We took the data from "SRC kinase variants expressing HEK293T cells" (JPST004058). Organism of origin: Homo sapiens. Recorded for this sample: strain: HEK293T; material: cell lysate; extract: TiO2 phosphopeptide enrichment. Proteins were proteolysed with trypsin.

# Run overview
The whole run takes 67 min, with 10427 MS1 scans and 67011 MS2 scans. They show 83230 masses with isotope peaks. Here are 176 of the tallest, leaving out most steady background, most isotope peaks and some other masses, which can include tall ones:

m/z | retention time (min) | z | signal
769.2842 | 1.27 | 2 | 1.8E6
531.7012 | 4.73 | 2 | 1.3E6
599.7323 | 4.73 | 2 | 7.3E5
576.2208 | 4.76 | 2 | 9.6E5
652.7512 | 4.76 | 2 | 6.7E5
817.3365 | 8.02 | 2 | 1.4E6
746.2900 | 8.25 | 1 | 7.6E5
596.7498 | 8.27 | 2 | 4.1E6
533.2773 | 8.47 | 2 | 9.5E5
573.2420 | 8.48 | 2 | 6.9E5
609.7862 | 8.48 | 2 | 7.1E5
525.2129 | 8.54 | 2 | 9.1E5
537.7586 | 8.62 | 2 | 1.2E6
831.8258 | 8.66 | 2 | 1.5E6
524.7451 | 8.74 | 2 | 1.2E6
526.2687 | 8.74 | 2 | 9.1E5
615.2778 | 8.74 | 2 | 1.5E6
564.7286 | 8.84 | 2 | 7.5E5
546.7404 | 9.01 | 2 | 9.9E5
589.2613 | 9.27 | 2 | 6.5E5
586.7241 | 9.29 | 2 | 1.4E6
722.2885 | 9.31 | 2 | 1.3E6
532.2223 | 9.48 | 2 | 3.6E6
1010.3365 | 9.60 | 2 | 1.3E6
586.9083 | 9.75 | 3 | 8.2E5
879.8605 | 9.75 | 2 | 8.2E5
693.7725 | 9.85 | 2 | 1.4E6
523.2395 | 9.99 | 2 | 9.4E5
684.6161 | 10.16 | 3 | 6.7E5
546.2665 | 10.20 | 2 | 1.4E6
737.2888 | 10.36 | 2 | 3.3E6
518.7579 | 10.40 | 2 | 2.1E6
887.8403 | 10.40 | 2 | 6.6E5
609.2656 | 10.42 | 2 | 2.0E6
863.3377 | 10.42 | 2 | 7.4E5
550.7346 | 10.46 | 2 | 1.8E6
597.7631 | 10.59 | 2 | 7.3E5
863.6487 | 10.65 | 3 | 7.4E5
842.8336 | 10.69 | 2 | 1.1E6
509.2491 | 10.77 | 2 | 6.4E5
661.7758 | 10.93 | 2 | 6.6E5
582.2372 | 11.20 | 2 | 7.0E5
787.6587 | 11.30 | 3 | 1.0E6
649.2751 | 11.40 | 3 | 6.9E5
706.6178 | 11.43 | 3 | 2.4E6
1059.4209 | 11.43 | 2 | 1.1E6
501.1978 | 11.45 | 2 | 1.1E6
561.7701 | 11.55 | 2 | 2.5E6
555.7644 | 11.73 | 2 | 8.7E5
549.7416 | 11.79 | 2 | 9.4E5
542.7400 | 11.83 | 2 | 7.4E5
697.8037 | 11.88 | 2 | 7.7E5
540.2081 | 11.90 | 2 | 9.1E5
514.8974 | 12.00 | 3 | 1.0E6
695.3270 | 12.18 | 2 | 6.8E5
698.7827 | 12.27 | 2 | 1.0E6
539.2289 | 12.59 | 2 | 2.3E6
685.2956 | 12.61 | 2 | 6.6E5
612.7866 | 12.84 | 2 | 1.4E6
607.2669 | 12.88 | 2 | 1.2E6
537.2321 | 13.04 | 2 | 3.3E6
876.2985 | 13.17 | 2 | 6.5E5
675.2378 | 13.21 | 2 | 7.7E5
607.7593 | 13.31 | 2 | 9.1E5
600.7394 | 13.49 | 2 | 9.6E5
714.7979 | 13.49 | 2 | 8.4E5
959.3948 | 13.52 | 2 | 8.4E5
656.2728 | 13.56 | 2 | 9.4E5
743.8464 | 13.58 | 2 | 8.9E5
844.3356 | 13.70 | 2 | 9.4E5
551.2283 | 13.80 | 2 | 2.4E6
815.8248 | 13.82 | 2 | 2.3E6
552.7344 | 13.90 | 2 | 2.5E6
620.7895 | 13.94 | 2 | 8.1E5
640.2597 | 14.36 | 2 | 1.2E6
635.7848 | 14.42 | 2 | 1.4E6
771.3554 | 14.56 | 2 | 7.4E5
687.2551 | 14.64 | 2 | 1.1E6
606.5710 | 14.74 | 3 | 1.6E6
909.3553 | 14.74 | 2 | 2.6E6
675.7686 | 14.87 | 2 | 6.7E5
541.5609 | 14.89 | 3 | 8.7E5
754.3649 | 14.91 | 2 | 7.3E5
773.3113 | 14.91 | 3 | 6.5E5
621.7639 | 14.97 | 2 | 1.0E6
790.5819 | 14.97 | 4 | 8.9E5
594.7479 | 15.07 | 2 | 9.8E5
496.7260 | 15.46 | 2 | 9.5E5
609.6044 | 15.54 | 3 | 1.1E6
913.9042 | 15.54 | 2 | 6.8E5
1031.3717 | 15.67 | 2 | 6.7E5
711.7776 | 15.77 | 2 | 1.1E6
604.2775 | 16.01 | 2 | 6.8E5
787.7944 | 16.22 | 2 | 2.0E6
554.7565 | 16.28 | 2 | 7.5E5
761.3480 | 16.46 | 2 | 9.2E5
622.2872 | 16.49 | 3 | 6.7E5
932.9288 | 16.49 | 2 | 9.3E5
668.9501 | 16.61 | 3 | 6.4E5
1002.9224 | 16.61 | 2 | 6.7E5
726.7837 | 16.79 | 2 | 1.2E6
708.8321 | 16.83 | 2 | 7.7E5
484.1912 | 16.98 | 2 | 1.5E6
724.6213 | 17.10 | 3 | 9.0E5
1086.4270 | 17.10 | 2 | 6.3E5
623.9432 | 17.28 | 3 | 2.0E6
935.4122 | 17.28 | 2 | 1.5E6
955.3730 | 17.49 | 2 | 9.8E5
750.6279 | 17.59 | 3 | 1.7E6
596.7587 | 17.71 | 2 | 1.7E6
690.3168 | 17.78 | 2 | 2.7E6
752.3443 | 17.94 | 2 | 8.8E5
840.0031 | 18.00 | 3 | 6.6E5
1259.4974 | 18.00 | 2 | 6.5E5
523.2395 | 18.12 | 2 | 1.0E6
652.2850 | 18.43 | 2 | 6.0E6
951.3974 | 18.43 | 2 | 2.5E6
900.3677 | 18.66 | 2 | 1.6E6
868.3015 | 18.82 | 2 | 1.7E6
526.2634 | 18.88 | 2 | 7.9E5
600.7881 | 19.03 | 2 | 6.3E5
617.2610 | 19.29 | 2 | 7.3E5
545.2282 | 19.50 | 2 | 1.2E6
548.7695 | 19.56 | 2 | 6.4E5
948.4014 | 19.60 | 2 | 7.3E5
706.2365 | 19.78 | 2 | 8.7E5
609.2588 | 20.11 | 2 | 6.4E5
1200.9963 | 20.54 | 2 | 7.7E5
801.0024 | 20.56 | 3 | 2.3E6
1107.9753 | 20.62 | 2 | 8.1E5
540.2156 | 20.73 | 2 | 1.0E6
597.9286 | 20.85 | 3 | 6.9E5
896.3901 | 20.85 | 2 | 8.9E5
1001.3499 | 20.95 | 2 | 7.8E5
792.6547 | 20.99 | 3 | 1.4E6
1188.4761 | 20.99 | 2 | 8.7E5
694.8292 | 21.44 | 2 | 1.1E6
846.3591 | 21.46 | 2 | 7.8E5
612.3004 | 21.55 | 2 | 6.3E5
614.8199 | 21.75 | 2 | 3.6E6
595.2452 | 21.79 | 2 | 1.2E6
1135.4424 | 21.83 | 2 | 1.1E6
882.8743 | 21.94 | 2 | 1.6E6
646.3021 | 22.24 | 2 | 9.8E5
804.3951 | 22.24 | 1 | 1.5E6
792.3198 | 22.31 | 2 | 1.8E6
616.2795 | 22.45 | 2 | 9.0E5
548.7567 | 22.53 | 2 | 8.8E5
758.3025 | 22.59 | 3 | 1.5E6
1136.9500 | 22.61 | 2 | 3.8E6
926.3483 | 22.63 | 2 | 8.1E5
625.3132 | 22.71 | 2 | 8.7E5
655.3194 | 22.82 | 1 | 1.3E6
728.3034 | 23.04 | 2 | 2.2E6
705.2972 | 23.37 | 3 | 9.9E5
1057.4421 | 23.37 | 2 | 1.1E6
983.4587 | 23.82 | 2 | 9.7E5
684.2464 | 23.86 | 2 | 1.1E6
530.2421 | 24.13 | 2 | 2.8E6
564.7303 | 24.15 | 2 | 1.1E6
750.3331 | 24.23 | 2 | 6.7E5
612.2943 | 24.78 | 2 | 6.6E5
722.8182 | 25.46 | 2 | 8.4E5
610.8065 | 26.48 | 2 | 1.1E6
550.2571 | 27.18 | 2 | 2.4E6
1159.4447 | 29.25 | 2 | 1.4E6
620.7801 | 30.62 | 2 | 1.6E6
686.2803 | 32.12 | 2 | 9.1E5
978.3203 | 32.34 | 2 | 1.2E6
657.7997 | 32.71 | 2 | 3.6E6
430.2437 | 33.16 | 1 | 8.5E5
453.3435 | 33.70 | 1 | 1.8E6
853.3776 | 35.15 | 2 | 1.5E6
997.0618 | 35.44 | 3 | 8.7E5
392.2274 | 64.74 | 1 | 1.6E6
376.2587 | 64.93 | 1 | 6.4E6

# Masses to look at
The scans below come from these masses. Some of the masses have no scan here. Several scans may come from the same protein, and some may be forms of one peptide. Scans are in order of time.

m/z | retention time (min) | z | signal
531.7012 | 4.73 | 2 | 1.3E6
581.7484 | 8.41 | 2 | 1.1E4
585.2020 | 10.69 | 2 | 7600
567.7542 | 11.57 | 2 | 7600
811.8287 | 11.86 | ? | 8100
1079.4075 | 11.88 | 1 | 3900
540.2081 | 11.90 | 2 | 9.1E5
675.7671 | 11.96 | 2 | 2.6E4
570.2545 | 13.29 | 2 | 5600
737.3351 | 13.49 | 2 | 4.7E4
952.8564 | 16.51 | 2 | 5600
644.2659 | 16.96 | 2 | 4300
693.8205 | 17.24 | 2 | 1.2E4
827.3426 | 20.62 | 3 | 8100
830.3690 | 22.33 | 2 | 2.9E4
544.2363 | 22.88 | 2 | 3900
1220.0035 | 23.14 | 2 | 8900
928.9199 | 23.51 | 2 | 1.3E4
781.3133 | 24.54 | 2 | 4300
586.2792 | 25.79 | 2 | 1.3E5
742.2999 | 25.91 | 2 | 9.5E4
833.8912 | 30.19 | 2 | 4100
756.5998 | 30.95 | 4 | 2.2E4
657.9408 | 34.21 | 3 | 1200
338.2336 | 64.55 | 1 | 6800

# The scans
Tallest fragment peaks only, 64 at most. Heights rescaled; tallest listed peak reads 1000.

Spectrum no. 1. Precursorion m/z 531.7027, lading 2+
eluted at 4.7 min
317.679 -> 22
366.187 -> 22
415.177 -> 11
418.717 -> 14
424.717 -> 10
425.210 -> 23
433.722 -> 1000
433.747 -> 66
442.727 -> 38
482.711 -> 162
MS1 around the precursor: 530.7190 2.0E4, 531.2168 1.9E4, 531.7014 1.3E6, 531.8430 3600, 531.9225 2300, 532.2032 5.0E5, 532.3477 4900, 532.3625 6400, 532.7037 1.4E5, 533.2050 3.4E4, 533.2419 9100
Peaks accounted for: 317.679 -> y5-H3PO4 2+, 482.711 -> parent-H3PO4 2+
Match: YS[+79.9663]PRHS[+79.9663]R
Reliability: 0.45
Could also be: Y[+79.9663]S[+79.9663]PRHSR - 0.10; Y[+79.9663]SPRHS[+79.9663]R - 0.05
Localization is not certain.

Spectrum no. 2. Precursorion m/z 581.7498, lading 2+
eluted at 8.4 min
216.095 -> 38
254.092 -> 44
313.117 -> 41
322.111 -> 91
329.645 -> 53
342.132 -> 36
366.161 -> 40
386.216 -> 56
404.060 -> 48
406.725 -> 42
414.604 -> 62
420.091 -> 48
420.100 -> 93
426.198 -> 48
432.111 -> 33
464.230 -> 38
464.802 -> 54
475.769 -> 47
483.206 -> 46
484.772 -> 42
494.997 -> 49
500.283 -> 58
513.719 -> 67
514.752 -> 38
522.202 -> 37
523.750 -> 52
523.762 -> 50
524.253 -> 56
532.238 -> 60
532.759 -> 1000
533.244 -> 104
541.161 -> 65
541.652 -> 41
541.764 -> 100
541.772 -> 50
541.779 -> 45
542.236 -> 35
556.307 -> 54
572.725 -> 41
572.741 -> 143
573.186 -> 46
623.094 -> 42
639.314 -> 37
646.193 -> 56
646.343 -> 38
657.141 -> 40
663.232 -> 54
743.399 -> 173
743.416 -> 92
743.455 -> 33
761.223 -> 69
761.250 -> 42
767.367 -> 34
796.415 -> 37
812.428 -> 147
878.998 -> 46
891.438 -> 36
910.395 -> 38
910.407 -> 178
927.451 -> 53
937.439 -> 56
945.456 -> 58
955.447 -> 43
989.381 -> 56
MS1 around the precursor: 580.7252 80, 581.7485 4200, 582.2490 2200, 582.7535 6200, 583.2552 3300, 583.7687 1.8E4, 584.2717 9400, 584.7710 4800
Peaks accounted for: 646.343 -> y5, 743.399 -> y6, 910.407 -> y7, 420.091 -> b3, 646.193 -> b5, 761.223 -> b6, 500.283 -> y4-NH3, 812.428 -> y7-H3PO4, 927.451 -> y8-H3PO4, 464.230 -> y8-H3PO4 2+, 322.111 -> b3-H3PO4, 663.232 -> b6-H3PO4, 532.759 -> parent-H3PO4 2+, 572.741 -> parent-H2O 2+, 342.132 -> internal-PED
Match: HDS[+79.9663]PEDVKR
Reliability: 0.99

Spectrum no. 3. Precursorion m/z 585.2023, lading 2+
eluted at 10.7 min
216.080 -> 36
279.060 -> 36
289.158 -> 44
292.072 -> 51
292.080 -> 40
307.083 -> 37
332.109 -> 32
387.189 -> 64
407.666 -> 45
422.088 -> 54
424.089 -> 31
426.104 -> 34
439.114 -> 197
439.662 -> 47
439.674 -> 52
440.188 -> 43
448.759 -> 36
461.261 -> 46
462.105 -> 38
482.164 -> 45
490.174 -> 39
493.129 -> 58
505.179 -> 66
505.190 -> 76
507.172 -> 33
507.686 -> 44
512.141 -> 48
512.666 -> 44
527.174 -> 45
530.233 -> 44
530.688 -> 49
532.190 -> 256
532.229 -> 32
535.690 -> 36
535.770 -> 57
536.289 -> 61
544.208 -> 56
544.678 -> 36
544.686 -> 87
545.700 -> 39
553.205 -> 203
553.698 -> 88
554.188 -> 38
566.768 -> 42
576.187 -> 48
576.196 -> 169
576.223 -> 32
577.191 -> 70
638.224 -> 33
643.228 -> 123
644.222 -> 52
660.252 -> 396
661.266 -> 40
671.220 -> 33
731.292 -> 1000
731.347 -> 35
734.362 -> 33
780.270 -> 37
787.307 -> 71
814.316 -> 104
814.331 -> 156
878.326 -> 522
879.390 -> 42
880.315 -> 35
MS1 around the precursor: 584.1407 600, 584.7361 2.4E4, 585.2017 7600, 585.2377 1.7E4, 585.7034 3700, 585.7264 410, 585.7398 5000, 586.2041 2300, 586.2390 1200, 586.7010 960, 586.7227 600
Peaks accounted for: 289.158 -> y2, 532.190 -> y3, 660.252 -> y4, 731.292 -> y5, 878.326 -> y6, 439.662 -> y6 2+, 505.190 -> y7 2+, 292.080 -> b2, 439.114 -> b3, 643.228 -> y4-NH3, 814.331 -> y6-CH4SO, 407.666 -> y6-CH4SO 2+, 553.205 -> parent-CH4SO 2+, 576.196 -> parent-H2O 2+
Match: C[+57.0215]MM[+15.9949]AQY[+79.9663]NR
Reliability: 0.99

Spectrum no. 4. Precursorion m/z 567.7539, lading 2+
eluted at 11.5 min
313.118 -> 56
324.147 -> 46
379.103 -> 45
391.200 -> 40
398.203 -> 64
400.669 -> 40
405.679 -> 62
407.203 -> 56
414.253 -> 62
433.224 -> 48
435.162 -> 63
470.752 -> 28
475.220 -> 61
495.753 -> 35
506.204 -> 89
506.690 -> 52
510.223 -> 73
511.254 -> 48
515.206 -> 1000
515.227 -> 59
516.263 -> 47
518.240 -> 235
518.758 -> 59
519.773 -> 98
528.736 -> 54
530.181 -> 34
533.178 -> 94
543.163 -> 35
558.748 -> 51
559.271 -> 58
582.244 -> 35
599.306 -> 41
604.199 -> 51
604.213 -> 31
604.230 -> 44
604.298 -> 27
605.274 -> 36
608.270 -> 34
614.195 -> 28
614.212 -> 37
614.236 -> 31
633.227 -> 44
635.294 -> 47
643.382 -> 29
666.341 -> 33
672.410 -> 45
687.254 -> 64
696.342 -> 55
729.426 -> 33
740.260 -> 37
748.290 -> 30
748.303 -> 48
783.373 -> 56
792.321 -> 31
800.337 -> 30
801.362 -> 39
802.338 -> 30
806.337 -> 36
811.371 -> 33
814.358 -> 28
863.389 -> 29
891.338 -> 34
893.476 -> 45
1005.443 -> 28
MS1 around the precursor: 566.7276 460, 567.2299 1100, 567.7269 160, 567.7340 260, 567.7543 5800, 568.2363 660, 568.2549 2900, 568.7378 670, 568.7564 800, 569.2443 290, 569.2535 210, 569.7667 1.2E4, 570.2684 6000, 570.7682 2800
Peaks accounted for: 407.203 -> b3, 891.338 -> b7, 614.212 -> y5-NH3, 518.758 -> parent-H3PO4 2+, 558.748 -> parent-H2O 2+
Match: YRSPY[+79.9663]SGPK
Reliability: 0.75
Could also be: YRSPYS[+79.9663]GPK - 0.15
Localization is not certain.

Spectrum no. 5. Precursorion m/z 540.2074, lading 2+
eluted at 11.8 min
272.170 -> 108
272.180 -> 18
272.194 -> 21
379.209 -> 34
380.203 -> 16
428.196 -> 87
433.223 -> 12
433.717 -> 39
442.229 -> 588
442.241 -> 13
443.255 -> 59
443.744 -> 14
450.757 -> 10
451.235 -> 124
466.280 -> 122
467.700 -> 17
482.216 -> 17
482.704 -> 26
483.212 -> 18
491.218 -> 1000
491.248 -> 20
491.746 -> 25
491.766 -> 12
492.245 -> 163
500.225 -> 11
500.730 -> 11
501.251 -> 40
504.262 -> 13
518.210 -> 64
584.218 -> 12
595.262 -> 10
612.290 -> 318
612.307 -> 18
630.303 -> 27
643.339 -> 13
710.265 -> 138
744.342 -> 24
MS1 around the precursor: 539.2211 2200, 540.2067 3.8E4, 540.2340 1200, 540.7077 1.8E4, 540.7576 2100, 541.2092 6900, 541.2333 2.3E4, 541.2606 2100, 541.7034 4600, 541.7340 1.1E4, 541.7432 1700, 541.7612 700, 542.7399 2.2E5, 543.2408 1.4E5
Peaks accounted for: 272.170 -> y2, 428.196 -> y6 2+, 504.262 -> y4-H3PO4, 584.218 -> y4-H2O, 379.209 -> y6-H3PO4 2+, 380.203 -> b4-H3PO4, 710.265 -> b6-H3PO4, 491.218 -> parent-H3PO4 2+
Match: GS[+79.9663]PRYS[+79.9663]PR
Reliability: 0.90

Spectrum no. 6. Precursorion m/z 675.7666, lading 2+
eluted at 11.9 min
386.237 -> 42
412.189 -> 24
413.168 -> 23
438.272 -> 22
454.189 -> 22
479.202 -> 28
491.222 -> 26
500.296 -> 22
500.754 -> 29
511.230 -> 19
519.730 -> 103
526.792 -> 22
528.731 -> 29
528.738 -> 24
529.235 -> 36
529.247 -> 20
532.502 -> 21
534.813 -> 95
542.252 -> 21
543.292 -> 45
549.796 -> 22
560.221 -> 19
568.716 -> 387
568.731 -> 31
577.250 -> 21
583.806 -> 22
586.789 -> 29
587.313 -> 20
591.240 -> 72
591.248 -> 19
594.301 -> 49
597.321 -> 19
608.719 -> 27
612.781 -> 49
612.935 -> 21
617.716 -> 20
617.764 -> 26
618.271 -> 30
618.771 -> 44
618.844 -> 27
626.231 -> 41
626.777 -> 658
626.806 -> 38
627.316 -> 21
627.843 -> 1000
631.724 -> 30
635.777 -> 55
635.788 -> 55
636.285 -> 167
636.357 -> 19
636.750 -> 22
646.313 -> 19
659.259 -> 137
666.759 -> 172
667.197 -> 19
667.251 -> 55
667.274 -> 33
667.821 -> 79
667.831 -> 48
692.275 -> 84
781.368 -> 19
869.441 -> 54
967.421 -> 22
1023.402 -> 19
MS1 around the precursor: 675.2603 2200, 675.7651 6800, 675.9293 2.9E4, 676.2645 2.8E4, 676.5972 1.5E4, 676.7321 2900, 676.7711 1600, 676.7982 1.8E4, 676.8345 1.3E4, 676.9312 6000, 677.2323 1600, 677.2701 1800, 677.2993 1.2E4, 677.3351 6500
Peaks accounted for: 659.259 -> y5, 568.716 -> y9 2+, 626.231 -> y10 2+, 692.275 -> b6, 491.222 -> y8-H3PO4 2+, 519.730 -> y9-H3PO4 2+, 577.250 -> y10-H3PO4 2+, 617.716 -> y10-NH3 2+, 594.301 -> b6-H3PO4, 626.777 -> parent-H3PO4 2+, 666.759 -> parent-H2O 2+, 667.251 -> parent-NH3 2+
Match: VDGPRS[+79.9663]PSY[+79.9663]GR
Reliability: 0.80
Could also be: VDGPRS[+79.9663]PS[+79.9663]YGR - 0.10
Localization is not certain.

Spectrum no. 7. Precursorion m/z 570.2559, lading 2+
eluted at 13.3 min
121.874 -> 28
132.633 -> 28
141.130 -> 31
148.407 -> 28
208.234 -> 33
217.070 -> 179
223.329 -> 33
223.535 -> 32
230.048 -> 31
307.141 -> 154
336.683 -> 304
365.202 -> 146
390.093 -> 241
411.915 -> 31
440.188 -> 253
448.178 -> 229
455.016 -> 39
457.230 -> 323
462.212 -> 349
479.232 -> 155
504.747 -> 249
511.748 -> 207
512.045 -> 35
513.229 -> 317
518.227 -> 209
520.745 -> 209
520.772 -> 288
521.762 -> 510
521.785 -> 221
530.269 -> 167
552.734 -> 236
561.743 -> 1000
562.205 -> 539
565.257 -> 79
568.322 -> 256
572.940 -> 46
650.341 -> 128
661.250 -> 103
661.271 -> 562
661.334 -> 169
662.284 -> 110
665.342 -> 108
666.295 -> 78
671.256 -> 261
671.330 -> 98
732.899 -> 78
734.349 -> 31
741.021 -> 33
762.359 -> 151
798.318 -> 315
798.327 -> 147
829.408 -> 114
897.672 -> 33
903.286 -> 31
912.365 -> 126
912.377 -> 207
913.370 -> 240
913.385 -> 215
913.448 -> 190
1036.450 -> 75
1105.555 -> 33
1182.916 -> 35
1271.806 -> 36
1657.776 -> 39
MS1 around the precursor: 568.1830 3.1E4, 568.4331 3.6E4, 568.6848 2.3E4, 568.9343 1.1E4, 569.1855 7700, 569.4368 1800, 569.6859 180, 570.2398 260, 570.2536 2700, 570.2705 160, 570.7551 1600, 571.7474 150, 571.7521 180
Peaks accounted for: 562.205 -> y4, 661.271 -> y5, 798.327 -> y6, 912.377 -> y7, 513.229 -> y8 2+, 479.232 -> b4, 665.342 -> b6, 448.178 -> y7-NH3 2+, 462.212 -> b4-NH3, 561.743 -> parent-NH3 2+, 913.385 -> y7 isotope
Match: NLNHVSY[+79.9663]GR
Reliability: 0.99

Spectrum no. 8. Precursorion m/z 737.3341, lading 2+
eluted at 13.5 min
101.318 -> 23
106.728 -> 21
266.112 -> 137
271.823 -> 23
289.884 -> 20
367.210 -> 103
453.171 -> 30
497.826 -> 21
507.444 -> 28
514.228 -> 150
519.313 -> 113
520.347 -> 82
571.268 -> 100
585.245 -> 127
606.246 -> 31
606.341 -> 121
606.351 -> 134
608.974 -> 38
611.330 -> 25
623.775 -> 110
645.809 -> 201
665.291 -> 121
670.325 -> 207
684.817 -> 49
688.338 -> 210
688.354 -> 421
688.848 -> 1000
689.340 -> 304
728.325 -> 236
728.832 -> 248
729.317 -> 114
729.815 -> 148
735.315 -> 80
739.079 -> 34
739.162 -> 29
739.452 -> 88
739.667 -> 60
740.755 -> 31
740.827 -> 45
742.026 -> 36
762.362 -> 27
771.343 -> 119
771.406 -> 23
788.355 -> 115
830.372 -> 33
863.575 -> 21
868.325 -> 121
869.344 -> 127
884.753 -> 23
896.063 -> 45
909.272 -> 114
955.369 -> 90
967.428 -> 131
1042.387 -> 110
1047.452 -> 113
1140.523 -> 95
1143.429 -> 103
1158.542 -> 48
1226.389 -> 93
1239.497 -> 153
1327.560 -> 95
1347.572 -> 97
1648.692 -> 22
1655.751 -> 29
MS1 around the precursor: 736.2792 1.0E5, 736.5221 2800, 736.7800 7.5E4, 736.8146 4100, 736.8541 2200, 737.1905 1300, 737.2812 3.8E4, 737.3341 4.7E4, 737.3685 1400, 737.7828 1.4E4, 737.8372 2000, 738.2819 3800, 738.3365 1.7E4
Peaks accounted for: 519.313 -> y5, 606.341 -> y6, 623.775 -> y11 2+, 868.325 -> b7, 955.369 -> b8, 1042.387 -> b9, 1143.429 -> b10, 1327.560 -> b12, 367.210 -> b3-NH3, 1158.542 -> b11-H3PO4, 1239.497 -> b11-NH3, 688.338 -> parent-H3PO4 2+, 728.325 -> parent-H2O 2+, 728.832 -> parent-NH3 2+
Match: LNRS[+79.9663]DSDSSTLAK
Reliability: 0.55
Could also be: LNRSDS[+79.9663]DSSTLAK - 0.40
Localization is not certain.

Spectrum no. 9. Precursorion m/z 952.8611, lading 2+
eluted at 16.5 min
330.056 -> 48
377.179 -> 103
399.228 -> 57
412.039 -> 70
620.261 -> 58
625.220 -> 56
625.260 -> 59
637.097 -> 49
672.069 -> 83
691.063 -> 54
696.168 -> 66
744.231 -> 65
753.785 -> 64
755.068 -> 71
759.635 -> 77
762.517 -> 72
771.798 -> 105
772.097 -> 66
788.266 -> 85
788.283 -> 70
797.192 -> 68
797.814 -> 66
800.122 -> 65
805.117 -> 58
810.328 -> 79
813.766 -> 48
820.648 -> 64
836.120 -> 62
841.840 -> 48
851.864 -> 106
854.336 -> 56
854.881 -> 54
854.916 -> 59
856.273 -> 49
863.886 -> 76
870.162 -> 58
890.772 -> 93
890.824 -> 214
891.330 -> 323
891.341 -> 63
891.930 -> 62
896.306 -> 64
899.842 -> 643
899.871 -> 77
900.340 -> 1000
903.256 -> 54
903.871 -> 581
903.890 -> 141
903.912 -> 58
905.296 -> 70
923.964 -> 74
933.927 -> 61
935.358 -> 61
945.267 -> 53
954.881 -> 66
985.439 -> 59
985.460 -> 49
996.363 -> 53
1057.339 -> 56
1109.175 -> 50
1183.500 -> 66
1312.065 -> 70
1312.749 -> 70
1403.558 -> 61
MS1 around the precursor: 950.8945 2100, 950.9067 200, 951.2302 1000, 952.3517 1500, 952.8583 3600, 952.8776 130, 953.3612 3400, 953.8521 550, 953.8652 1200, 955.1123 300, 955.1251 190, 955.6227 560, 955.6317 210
Peaks accounted for: 377.179 -> y3, 620.261 -> y5, 985.439 -> y8, 788.283 -> y12 2+, 625.220 -> b5, 1057.339 -> b8, 900.340 -> y14-H2O 2+, 903.256 -> b7-NH3, 813.766 -> b13-NH3 2+, 903.871 -> parent-H3PO4 2+
Match: SELS[+79.9663]QS[+79.9663]QHEVNEDSR
Reliability: 0.30
Could also be: S[+79.9663]ELS[+79.9663]QSQHEVNEDSR - 0.30; S[+79.9663]ELSQS[+79.9663]QHEVNEDSR - 0.25
Localization is not certain.

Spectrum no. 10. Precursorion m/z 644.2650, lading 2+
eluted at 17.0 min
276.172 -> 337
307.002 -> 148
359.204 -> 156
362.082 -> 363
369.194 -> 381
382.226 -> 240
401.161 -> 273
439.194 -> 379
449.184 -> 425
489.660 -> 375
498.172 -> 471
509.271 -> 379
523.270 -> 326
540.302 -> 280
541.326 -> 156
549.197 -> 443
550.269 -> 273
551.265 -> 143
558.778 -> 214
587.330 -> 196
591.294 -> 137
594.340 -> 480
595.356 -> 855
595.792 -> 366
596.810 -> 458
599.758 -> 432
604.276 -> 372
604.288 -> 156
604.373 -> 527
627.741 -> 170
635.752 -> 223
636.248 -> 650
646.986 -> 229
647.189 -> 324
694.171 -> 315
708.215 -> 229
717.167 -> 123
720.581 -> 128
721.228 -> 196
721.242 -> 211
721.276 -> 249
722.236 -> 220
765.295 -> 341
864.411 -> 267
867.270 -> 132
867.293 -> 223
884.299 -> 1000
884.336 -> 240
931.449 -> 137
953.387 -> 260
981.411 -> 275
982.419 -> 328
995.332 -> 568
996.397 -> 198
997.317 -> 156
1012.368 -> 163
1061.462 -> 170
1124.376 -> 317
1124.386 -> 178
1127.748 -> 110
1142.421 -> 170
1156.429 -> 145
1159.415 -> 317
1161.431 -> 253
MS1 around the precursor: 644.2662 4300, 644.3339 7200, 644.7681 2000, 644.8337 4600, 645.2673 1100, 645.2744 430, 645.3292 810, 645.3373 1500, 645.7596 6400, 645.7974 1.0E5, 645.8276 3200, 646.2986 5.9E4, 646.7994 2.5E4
Peaks accounted for: 721.242 -> y5, 884.299 -> y6, 1012.368 -> y7, 1159.415 -> y8, 276.172 -> b2, 647.189 -> y4-NH3, 867.270 -> y6-NH3, 995.332 -> y7-NH3, 498.172 -> y7-NH3 2+, 1142.421 -> y8-NH3, 550.269 -> b4-NH3, 1124.386 -> b8-NH3, 635.752 -> parent-NH3 2+
Match: KFQYGNY[+79.9663]C[+57.0215]K
Reliability: 0.99

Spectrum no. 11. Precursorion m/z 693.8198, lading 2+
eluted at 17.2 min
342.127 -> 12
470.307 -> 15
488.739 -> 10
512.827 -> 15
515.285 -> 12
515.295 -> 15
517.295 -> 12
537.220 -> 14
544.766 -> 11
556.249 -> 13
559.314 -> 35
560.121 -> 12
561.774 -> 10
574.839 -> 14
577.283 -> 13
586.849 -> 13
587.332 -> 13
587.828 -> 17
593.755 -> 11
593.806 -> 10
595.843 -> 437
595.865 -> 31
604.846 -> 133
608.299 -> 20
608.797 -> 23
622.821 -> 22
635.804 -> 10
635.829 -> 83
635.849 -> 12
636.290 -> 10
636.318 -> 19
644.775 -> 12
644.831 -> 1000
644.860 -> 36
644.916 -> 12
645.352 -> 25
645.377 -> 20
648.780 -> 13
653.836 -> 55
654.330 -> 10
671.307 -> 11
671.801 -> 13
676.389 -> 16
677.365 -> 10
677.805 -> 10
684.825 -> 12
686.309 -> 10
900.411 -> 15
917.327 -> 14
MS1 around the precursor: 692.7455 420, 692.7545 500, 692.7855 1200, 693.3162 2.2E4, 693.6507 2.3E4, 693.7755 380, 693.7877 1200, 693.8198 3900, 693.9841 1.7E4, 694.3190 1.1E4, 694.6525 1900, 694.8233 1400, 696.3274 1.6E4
Peaks accounted for: 556.249 -> y4, 917.327 -> y7, 537.220 -> y8 2+, 593.755 -> y9 2+, 470.307 -> b4, 515.295 -> y5-H3PO4, 544.766 -> y9-H3PO4 2+, 676.389 -> b6-H3PO4, 900.411 -> b8-H3PO4, 644.831 -> parent-H3PO4 2+
Match: TVLRHS[+79.9663]GS[+79.9663]LTR
Reliability: 0.85
Could also be: TVLRHS[+79.9663]GSLT[+79.9663]R - 0.15
Localization is not certain.

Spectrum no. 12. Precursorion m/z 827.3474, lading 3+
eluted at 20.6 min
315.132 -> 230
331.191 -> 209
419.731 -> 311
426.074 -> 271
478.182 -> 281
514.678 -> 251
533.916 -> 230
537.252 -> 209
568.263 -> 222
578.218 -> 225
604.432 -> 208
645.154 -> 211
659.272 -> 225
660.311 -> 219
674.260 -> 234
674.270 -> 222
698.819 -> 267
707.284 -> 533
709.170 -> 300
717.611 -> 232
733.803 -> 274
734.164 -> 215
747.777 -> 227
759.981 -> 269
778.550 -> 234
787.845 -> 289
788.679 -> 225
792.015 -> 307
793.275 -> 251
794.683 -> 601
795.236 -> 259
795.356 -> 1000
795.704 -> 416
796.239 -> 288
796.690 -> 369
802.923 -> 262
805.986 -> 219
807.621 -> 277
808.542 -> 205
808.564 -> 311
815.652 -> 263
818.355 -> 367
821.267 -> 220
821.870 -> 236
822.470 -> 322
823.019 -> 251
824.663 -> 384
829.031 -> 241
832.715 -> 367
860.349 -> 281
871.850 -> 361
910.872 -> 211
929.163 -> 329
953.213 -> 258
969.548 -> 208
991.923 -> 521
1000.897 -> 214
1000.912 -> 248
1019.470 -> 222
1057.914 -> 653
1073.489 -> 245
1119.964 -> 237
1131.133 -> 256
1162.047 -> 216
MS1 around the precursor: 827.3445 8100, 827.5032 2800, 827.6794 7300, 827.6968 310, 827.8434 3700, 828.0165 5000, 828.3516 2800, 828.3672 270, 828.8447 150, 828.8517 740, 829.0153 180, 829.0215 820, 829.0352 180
Peaks accounted for: 674.270 -> y12 2+, 860.349 -> y16 2+, 910.872 -> y17 2+, 660.311 -> b6, 991.923 -> b19 2+, 1019.470 -> y20-H3PO4 2+, 794.683 -> parent-H3PO4 3+
Match: DKTESVTSGPMSPEGS[+79.9663]PSKS[+79.9663]PSK
Reliability: 0.15
Could also be: DKTESVTSGPMSPEGSPS[+79.9663]KS[+79.9663]PSK - 0.10; DKTESVTSGPMSPEGS[+79.9663]PS[+79.9663]KSPSK - 0.05; DKTESVTSGPMSPEGSPSKS[+79.9663]PS[+79.9663]K - 0.05
Localization is not certain.

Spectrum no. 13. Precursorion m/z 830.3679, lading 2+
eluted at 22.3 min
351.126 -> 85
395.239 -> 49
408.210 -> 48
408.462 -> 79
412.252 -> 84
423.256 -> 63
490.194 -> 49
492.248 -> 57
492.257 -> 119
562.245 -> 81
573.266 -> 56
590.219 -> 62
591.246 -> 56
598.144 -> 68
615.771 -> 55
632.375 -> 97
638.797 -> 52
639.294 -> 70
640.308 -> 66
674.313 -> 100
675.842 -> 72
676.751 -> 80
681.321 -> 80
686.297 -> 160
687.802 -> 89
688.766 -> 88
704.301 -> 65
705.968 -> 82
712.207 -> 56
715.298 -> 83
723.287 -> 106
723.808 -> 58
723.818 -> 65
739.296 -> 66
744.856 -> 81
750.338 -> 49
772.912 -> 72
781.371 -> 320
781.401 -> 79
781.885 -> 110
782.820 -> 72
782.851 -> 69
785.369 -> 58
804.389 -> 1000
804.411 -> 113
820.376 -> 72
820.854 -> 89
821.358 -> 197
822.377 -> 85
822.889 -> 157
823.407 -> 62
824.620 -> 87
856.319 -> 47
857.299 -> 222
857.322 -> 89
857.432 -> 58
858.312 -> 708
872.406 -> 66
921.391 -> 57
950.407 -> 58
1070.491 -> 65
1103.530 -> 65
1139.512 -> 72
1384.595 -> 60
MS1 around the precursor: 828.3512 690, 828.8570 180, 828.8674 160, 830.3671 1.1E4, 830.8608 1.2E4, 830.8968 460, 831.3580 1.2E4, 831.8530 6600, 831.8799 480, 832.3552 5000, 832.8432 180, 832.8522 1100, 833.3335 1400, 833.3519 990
Peaks accounted for: 408.210 -> y4, 785.369 -> y7, 872.406 -> y8, 1070.491 -> y10, 723.287 -> y13 2+, 562.245 -> b10 2+, 1139.512 -> y11-H3PO4, 638.797 -> y12-H3PO4 2+, 674.313 -> y13-H3PO4 2+, 492.257 -> b5-H3PO4, 781.371 -> parent-H3PO4 2+, 821.358 -> parent-H2O 2+, 639.294 -> y12-H3PO4 2+ isotope
Match: TIAHS[+79.9663]PTSFTESSSK
Reliability: 0.99

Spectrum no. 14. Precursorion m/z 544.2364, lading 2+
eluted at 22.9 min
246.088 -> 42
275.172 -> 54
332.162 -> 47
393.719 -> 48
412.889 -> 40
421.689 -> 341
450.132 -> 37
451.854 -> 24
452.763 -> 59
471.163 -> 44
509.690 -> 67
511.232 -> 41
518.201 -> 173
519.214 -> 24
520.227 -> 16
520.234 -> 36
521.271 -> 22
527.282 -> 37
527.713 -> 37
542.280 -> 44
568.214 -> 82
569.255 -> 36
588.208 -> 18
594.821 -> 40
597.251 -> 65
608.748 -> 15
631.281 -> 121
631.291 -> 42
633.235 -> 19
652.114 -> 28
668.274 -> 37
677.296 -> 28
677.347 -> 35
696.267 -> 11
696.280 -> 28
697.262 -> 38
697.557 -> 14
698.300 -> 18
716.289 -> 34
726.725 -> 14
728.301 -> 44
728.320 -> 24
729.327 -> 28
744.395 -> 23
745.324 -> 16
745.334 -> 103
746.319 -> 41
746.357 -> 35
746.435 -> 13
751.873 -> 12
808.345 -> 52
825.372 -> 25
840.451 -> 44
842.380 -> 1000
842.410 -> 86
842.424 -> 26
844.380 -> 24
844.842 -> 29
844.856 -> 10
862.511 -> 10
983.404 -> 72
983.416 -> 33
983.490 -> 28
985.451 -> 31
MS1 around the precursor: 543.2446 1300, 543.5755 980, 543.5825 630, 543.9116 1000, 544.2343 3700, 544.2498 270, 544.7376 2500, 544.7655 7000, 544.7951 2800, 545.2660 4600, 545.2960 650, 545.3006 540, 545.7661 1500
Peaks accounted for: 275.172 -> y2, 518.201 -> y3, 631.281 -> y4, 745.324 -> y5, 842.380 -> y6, 421.689 -> y6 2+, 246.088 -> b2, 728.301 -> y5-NH3, 471.163 -> internal-NLY[+79.9663], 568.214 -> internal-PNLY[+79.9663]
Match: NMPNLY[+79.9663]QK
Reliability: 0.99

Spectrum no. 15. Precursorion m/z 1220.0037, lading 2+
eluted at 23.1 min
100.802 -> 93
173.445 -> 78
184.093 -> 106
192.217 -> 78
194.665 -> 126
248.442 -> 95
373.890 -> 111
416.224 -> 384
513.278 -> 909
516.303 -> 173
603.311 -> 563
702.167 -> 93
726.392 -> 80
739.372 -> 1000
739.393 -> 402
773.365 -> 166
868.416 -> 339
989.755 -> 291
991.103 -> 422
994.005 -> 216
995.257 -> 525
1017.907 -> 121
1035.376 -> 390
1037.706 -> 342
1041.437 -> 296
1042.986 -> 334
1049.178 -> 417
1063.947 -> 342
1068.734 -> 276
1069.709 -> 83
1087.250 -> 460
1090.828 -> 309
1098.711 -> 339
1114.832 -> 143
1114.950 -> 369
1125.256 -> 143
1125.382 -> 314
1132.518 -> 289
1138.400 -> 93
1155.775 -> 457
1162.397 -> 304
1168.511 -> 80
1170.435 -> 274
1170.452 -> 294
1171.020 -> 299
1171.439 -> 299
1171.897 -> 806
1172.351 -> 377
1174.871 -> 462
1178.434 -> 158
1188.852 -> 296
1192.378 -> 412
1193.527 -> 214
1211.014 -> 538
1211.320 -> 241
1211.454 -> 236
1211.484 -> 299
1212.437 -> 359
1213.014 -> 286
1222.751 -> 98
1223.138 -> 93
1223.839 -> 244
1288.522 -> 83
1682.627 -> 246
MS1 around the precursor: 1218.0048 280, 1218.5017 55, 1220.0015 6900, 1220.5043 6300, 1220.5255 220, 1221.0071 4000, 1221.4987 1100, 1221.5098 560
Peaks accounted for: 416.224 -> y4, 513.278 -> y5, 739.372 -> y7, 868.416 -> y8, 1682.627 -> b17-H2O, 1171.020 -> parent-H3PO4 2+, 1211.014 -> parent-H2O 2+, 1211.484 -> parent-NH3 2+
Match: EEGPPPPSPDGASS[+79.9663]DAEPEPPSGR
Reliability: 0.35
Could also be: EEGPPPPSPDGAS[+79.9663]SDAEPEPPSGR - 0.20; EEGPPPPS[+79.9663]PDGASSDAEPEPPSGR - 0.05
Localization is not certain.

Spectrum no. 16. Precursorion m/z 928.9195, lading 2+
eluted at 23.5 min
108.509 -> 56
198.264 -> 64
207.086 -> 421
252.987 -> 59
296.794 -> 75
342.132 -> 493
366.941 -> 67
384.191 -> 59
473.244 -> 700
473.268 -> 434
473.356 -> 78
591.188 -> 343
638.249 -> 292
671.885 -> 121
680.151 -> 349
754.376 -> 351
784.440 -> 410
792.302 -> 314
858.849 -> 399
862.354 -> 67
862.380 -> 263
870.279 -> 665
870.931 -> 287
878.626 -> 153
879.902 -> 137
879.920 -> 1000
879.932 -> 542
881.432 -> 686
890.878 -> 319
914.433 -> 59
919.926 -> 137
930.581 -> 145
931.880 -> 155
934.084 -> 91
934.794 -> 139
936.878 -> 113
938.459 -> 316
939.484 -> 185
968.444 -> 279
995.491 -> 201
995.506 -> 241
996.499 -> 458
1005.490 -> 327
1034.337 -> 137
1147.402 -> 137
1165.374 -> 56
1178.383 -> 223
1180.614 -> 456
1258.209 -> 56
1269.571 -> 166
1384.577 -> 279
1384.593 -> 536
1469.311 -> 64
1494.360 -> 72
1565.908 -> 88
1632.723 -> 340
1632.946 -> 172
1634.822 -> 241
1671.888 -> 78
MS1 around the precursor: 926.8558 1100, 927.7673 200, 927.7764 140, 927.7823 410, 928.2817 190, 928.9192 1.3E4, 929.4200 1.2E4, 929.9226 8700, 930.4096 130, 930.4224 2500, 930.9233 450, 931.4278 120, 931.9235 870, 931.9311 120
Peaks accounted for: 473.244 -> y4, 938.459 -> y9, 995.491 -> y10, 591.188 -> b5, 862.354 -> b8, 1269.571 -> b13, 1384.593 -> b14, 207.086 -> b2-H3PO4, 879.932 -> parent-H3PO4 2+, 919.926 -> parent-H2O 2+
Match: S[+79.9663]HSQASLAGPGPVDPSNR
Reliability: 0.75
Could also be: SHS[+79.9663]QASLAGPGPVDPSNR - 0.10
Localization is not certain.

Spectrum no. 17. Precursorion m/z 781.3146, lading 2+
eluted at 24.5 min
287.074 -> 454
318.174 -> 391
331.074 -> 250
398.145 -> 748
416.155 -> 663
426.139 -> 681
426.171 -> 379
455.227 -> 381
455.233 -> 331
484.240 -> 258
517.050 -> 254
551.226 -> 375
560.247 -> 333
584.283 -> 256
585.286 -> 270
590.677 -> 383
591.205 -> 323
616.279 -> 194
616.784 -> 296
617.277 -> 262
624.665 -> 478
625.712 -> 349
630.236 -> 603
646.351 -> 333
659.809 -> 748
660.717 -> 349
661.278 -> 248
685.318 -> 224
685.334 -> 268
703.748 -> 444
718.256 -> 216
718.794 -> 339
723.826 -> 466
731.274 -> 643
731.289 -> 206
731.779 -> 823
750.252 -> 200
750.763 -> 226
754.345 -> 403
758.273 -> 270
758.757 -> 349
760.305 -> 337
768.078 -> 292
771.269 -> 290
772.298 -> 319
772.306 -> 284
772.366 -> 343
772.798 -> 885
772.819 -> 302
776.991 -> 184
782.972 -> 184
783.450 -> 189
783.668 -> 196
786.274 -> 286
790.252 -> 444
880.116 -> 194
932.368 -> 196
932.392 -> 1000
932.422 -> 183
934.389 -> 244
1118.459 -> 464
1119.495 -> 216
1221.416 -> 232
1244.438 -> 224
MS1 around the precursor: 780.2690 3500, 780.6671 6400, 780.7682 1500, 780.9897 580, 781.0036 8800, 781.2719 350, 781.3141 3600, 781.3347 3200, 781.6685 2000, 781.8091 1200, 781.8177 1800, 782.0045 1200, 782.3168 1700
Peaks accounted for: 318.174 -> y3, 455.233 -> y4, 584.283 -> y5, 685.334 -> y6, 772.366 -> y7, 932.392 -> y8, 1118.459 -> y9, 616.279 -> y10 2+, 331.074 -> b2, 630.236 -> b4, 790.252 -> b5, 1244.438 -> b9, 754.345 -> y7-H2O, 551.226 -> y9-NH3 2+, 426.139 -> b3-H2O, 416.155 -> a3, 772.306 -> parent-H2O 2+, 772.798 -> parent-NH3 2+, 616.784 -> y10 2+ isotope
Match: Y[+79.9663]SIWC[+57.0215]STEHGNK
Reliability: 0.98

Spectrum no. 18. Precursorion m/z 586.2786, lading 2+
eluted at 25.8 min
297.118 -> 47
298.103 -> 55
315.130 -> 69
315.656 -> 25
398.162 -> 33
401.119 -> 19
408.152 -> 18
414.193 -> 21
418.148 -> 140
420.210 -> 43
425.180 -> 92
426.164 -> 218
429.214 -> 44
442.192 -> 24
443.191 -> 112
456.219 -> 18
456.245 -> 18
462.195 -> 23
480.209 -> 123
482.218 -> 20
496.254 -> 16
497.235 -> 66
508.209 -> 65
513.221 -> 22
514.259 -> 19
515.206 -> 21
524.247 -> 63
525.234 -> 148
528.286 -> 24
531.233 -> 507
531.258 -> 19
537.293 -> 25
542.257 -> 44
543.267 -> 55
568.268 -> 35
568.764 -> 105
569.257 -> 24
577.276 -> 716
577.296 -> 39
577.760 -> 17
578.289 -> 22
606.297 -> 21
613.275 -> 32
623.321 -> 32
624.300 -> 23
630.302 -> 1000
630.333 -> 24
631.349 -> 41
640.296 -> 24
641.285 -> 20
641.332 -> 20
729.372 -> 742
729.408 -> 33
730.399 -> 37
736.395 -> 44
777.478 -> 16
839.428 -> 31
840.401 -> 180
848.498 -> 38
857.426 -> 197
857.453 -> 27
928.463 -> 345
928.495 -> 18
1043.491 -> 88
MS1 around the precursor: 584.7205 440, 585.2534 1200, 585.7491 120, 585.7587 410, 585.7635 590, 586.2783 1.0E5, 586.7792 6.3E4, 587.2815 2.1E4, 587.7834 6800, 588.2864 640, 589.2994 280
Peaks accounted for: 418.148 -> y2, 531.233 -> y3, 630.302 -> y4, 315.656 -> y4 2+, 729.372 -> y5, 857.426 -> y6, 429.214 -> y6 2+, 928.463 -> y7, 1043.491 -> y8, 315.130 -> b3, 443.191 -> b4, 542.257 -> b5, 641.332 -> b6, 401.119 -> y2-NH3, 513.221 -> y3-H2O, 613.275 -> y4-NH3, 840.401 -> y6-NH3, 456.219 -> y7-NH3 2+, 297.118 -> b3-H2O, 298.103 -> b3-NH3, 425.180 -> b4-H2O, 426.164 -> b4-NH3, 524.247 -> b5-H2O, 525.234 -> b5-NH3, 623.321 -> b6-H2O, 624.300 -> b6-NH3, 736.395 -> b7-H2O, 514.259 -> a5, 537.293 -> parent-H3PO4 2+, 577.276 -> parent-H2O 2+, 577.760 -> parent-NH3 2+
Match: QDAQVVLY[+79.9663]R
Reliability: 0.99

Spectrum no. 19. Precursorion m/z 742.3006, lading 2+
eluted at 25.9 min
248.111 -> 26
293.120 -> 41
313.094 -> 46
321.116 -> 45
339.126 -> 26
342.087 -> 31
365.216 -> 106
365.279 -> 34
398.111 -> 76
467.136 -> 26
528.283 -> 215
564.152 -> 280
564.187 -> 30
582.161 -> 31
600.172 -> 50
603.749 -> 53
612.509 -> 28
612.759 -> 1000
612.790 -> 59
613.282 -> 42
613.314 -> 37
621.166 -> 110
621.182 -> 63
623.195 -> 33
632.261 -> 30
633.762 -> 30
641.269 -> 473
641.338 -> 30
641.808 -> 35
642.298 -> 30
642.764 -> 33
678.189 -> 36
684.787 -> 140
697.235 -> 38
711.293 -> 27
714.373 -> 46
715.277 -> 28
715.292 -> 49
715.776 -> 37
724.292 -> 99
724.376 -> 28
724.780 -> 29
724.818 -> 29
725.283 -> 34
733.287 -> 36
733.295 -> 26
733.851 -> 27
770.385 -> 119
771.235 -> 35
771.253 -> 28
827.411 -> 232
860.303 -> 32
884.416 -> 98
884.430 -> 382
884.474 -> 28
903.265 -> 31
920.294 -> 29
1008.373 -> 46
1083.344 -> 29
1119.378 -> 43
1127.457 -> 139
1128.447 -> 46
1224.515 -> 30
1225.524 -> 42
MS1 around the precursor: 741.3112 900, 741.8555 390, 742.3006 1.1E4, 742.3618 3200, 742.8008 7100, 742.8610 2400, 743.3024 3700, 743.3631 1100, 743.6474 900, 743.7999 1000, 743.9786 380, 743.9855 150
Peaks accounted for: 827.411 -> y8, 771.235 -> b6, 733.295 -> parent-H2O 2+
Match: [+42.0106]-MANS[+79.9663]MNGRNPGGR
Reliability: 0.60

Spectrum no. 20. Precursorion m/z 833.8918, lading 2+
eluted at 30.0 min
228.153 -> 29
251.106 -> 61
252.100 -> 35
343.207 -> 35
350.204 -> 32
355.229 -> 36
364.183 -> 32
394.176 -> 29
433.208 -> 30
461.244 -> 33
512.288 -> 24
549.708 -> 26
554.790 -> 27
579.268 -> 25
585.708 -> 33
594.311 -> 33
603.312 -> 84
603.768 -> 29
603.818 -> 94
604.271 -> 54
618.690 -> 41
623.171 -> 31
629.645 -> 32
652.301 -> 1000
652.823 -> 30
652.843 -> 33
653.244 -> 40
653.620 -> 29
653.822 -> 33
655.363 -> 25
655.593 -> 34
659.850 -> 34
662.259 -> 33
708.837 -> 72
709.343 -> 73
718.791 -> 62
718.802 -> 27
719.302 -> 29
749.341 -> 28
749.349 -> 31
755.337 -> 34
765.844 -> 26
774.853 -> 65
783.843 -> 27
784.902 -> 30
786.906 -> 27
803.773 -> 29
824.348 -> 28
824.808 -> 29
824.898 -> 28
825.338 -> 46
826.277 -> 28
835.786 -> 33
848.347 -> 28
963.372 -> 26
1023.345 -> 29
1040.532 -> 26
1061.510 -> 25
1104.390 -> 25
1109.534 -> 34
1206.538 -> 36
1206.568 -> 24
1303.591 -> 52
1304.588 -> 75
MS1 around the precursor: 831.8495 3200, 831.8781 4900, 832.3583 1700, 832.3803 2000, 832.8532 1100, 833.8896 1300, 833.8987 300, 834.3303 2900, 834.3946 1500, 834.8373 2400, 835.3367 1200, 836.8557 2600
Peaks accounted for: 755.337 -> y7, 1206.538 -> y11, 603.768 -> y11 2+, 1303.591 -> y12, 652.301 -> y12 2+, 708.837 -> y13 2+, 251.106 -> b2, 364.183 -> b3, 461.244 -> b4, 554.790 -> y11-H3PO4 2+, 603.312 -> y12-H3PO4 2+, 659.850 -> y13-H3PO4 2+, 784.902 -> parent-H3PO4 2+, 824.898 -> parent-H2O 2+, 603.818 -> y12-H3PO4 2+ isotope, 709.343 -> y13 2+ isotope, 1304.588 -> y12 isotope
Match: SYLPPPEQPS[+79.9663]SGSLK
Reliability: 0.35
Could also be: SYLPPPEQPSS[+79.9663]GSLK - 0.30; SYLPPPEQPSSGS[+79.9663]LK - 0.25
Localization is not certain.

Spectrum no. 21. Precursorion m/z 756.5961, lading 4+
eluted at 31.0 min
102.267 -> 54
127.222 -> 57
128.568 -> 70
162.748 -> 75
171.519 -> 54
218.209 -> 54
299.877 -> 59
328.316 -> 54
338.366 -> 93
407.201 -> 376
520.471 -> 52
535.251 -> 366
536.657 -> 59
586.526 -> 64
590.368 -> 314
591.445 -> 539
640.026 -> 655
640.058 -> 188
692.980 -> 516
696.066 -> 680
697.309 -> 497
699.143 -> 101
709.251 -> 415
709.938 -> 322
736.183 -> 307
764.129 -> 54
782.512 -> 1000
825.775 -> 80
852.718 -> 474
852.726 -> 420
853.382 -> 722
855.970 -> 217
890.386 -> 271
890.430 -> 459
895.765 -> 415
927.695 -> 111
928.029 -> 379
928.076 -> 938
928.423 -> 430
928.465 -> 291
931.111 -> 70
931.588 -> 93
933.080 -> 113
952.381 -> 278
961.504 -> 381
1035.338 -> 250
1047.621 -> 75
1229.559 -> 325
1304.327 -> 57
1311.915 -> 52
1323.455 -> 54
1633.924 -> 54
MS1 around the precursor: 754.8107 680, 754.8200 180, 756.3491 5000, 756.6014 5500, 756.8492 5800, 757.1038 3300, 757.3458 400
Peaks accounted for: nothing assigned
Match: no peptide assigned

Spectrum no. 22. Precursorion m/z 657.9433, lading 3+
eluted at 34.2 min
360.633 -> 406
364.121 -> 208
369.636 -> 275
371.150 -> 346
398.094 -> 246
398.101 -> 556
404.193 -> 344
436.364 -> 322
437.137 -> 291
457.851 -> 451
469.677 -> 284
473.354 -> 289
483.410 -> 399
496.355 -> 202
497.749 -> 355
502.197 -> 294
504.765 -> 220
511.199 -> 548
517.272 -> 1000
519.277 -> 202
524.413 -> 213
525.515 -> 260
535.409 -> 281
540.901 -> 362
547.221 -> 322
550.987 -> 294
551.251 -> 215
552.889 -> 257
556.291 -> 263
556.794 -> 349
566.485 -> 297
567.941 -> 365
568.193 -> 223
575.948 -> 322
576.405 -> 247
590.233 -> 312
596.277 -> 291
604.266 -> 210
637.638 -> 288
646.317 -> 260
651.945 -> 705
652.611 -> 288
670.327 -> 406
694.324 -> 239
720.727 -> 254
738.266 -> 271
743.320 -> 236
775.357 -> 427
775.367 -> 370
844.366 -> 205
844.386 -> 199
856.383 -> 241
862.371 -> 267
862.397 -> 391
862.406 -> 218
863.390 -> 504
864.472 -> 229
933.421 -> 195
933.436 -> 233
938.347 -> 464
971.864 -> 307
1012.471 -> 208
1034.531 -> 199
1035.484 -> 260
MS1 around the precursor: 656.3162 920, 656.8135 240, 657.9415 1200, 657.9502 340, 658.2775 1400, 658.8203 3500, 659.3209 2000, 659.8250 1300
Peaks accounted for: 404.193 -> y3, 517.272 -> y4, 646.317 -> y5, 775.357 -> y6, 862.397 -> y7, 933.421 -> y8, 398.094 -> b3, 738.266 -> b7, 938.347 -> b9, 844.386 -> y7-H2O, 862.371 -> y16-H2O 2+, 1012.471 -> b11-H3PO4, 651.945 -> parent-H2O 3+
Match: TES[+79.9663]PATAAETASEELDNR
Reliability: 0.80
Could also be: T[+79.9663]ESPATAAETASEELDNR - 0.15
Localization is not certain.

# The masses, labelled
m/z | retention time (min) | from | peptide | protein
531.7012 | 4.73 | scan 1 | YS[+79.9663]PRHS[+79.9663]R (only a guess) | SRSF1, if the peptide is right
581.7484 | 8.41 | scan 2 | HDS[+79.9663]PEDVKR | STIP1
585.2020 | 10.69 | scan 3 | C[+57.0215]MM[+15.9949]AQY[+79.9663]NR | STIP1
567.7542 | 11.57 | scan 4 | YRSPY[+79.9663]SGPK (site uncertain) | RBM39
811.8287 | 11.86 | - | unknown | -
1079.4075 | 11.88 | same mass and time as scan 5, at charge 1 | GS[+79.9663]PRYS[+79.9663]PR | SRSF1
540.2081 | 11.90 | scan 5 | GS[+79.9663]PRYS[+79.9663]PR | SRSF1
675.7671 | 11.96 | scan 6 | VDGPRS[+79.9663]PSY[+79.9663]GR (site uncertain) | SRSF1
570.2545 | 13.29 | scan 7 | NLNHVSY[+79.9663]GR | GLUD2 (or a close relative)
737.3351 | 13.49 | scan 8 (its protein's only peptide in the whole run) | LNRS[+79.9663]DSDSSTLAK (site uncertain) | WWC2 (rests on one peptide)
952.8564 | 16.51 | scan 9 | SELS[+79.9663]QS[+79.9663]QHEVNEDSR (site uncertain) | MCC
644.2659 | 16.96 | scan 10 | KFQYGNY[+79.9663]C[+57.0215]K | MEPCE
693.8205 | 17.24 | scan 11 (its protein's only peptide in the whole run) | TVLRHS[+79.9663]GS[+79.9663]LTR (site uncertain) | ATP11A (rests on one peptide)
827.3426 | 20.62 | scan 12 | DKTESVTSGPMSPEGS[+79.9663]PSKS[+79.9663]PSK (only a guess) | ADD2, if the peptide is right
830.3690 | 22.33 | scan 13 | TIAHS[+79.9663]PTSFTESSSK | KMT2A
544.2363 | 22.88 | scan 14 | NMPNLY[+79.9663]QK | STIP1
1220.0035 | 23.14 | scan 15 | EEGPPPPSPDGASS[+79.9663]DAEPEPPSGR (only a guess) | SMC4, if the peptide is right
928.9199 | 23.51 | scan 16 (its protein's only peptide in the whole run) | S[+79.9663]HSQASLAGPGPVDPSNR (site uncertain) | CGN (rests on one peptide)
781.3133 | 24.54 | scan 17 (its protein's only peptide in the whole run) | Y[+79.9663]SIWC[+57.0215]STEHGNK | YTHDF3 (or a close relative) (rests on one peptide)
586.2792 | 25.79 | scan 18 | QDAQVVLY[+79.9663]R | PRKDC
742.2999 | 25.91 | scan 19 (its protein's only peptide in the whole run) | [+42.0106]-MANS[+79.9663]MNGRNPGGR (uncertain) | CBLB, if the peptide is right (rests on one peptide)
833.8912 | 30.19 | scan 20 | SYLPPPEQPS[+79.9663]SGSLK (site uncertain) | RBM26
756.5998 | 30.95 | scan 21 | unknown | -
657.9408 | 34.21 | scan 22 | TES[+79.9663]PATAAETASEELDNR (site uncertain) | SMC4
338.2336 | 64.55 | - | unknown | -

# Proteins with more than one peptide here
- Scans 2, 3 and 14: 3 peptides of Stress-induced-phosphoprotein 1 (STIP1, P31948). These scans cover residues 129-136 and 471-487 of its 543 residues.
- Scans 5 and 6: 2 peptides of Serine/arginine-rich splicing factor 1 (SRSF1, Q07955). These scans cover residues 194-204 and 233-240 of its 248 residues. Scan 1 may belong here too.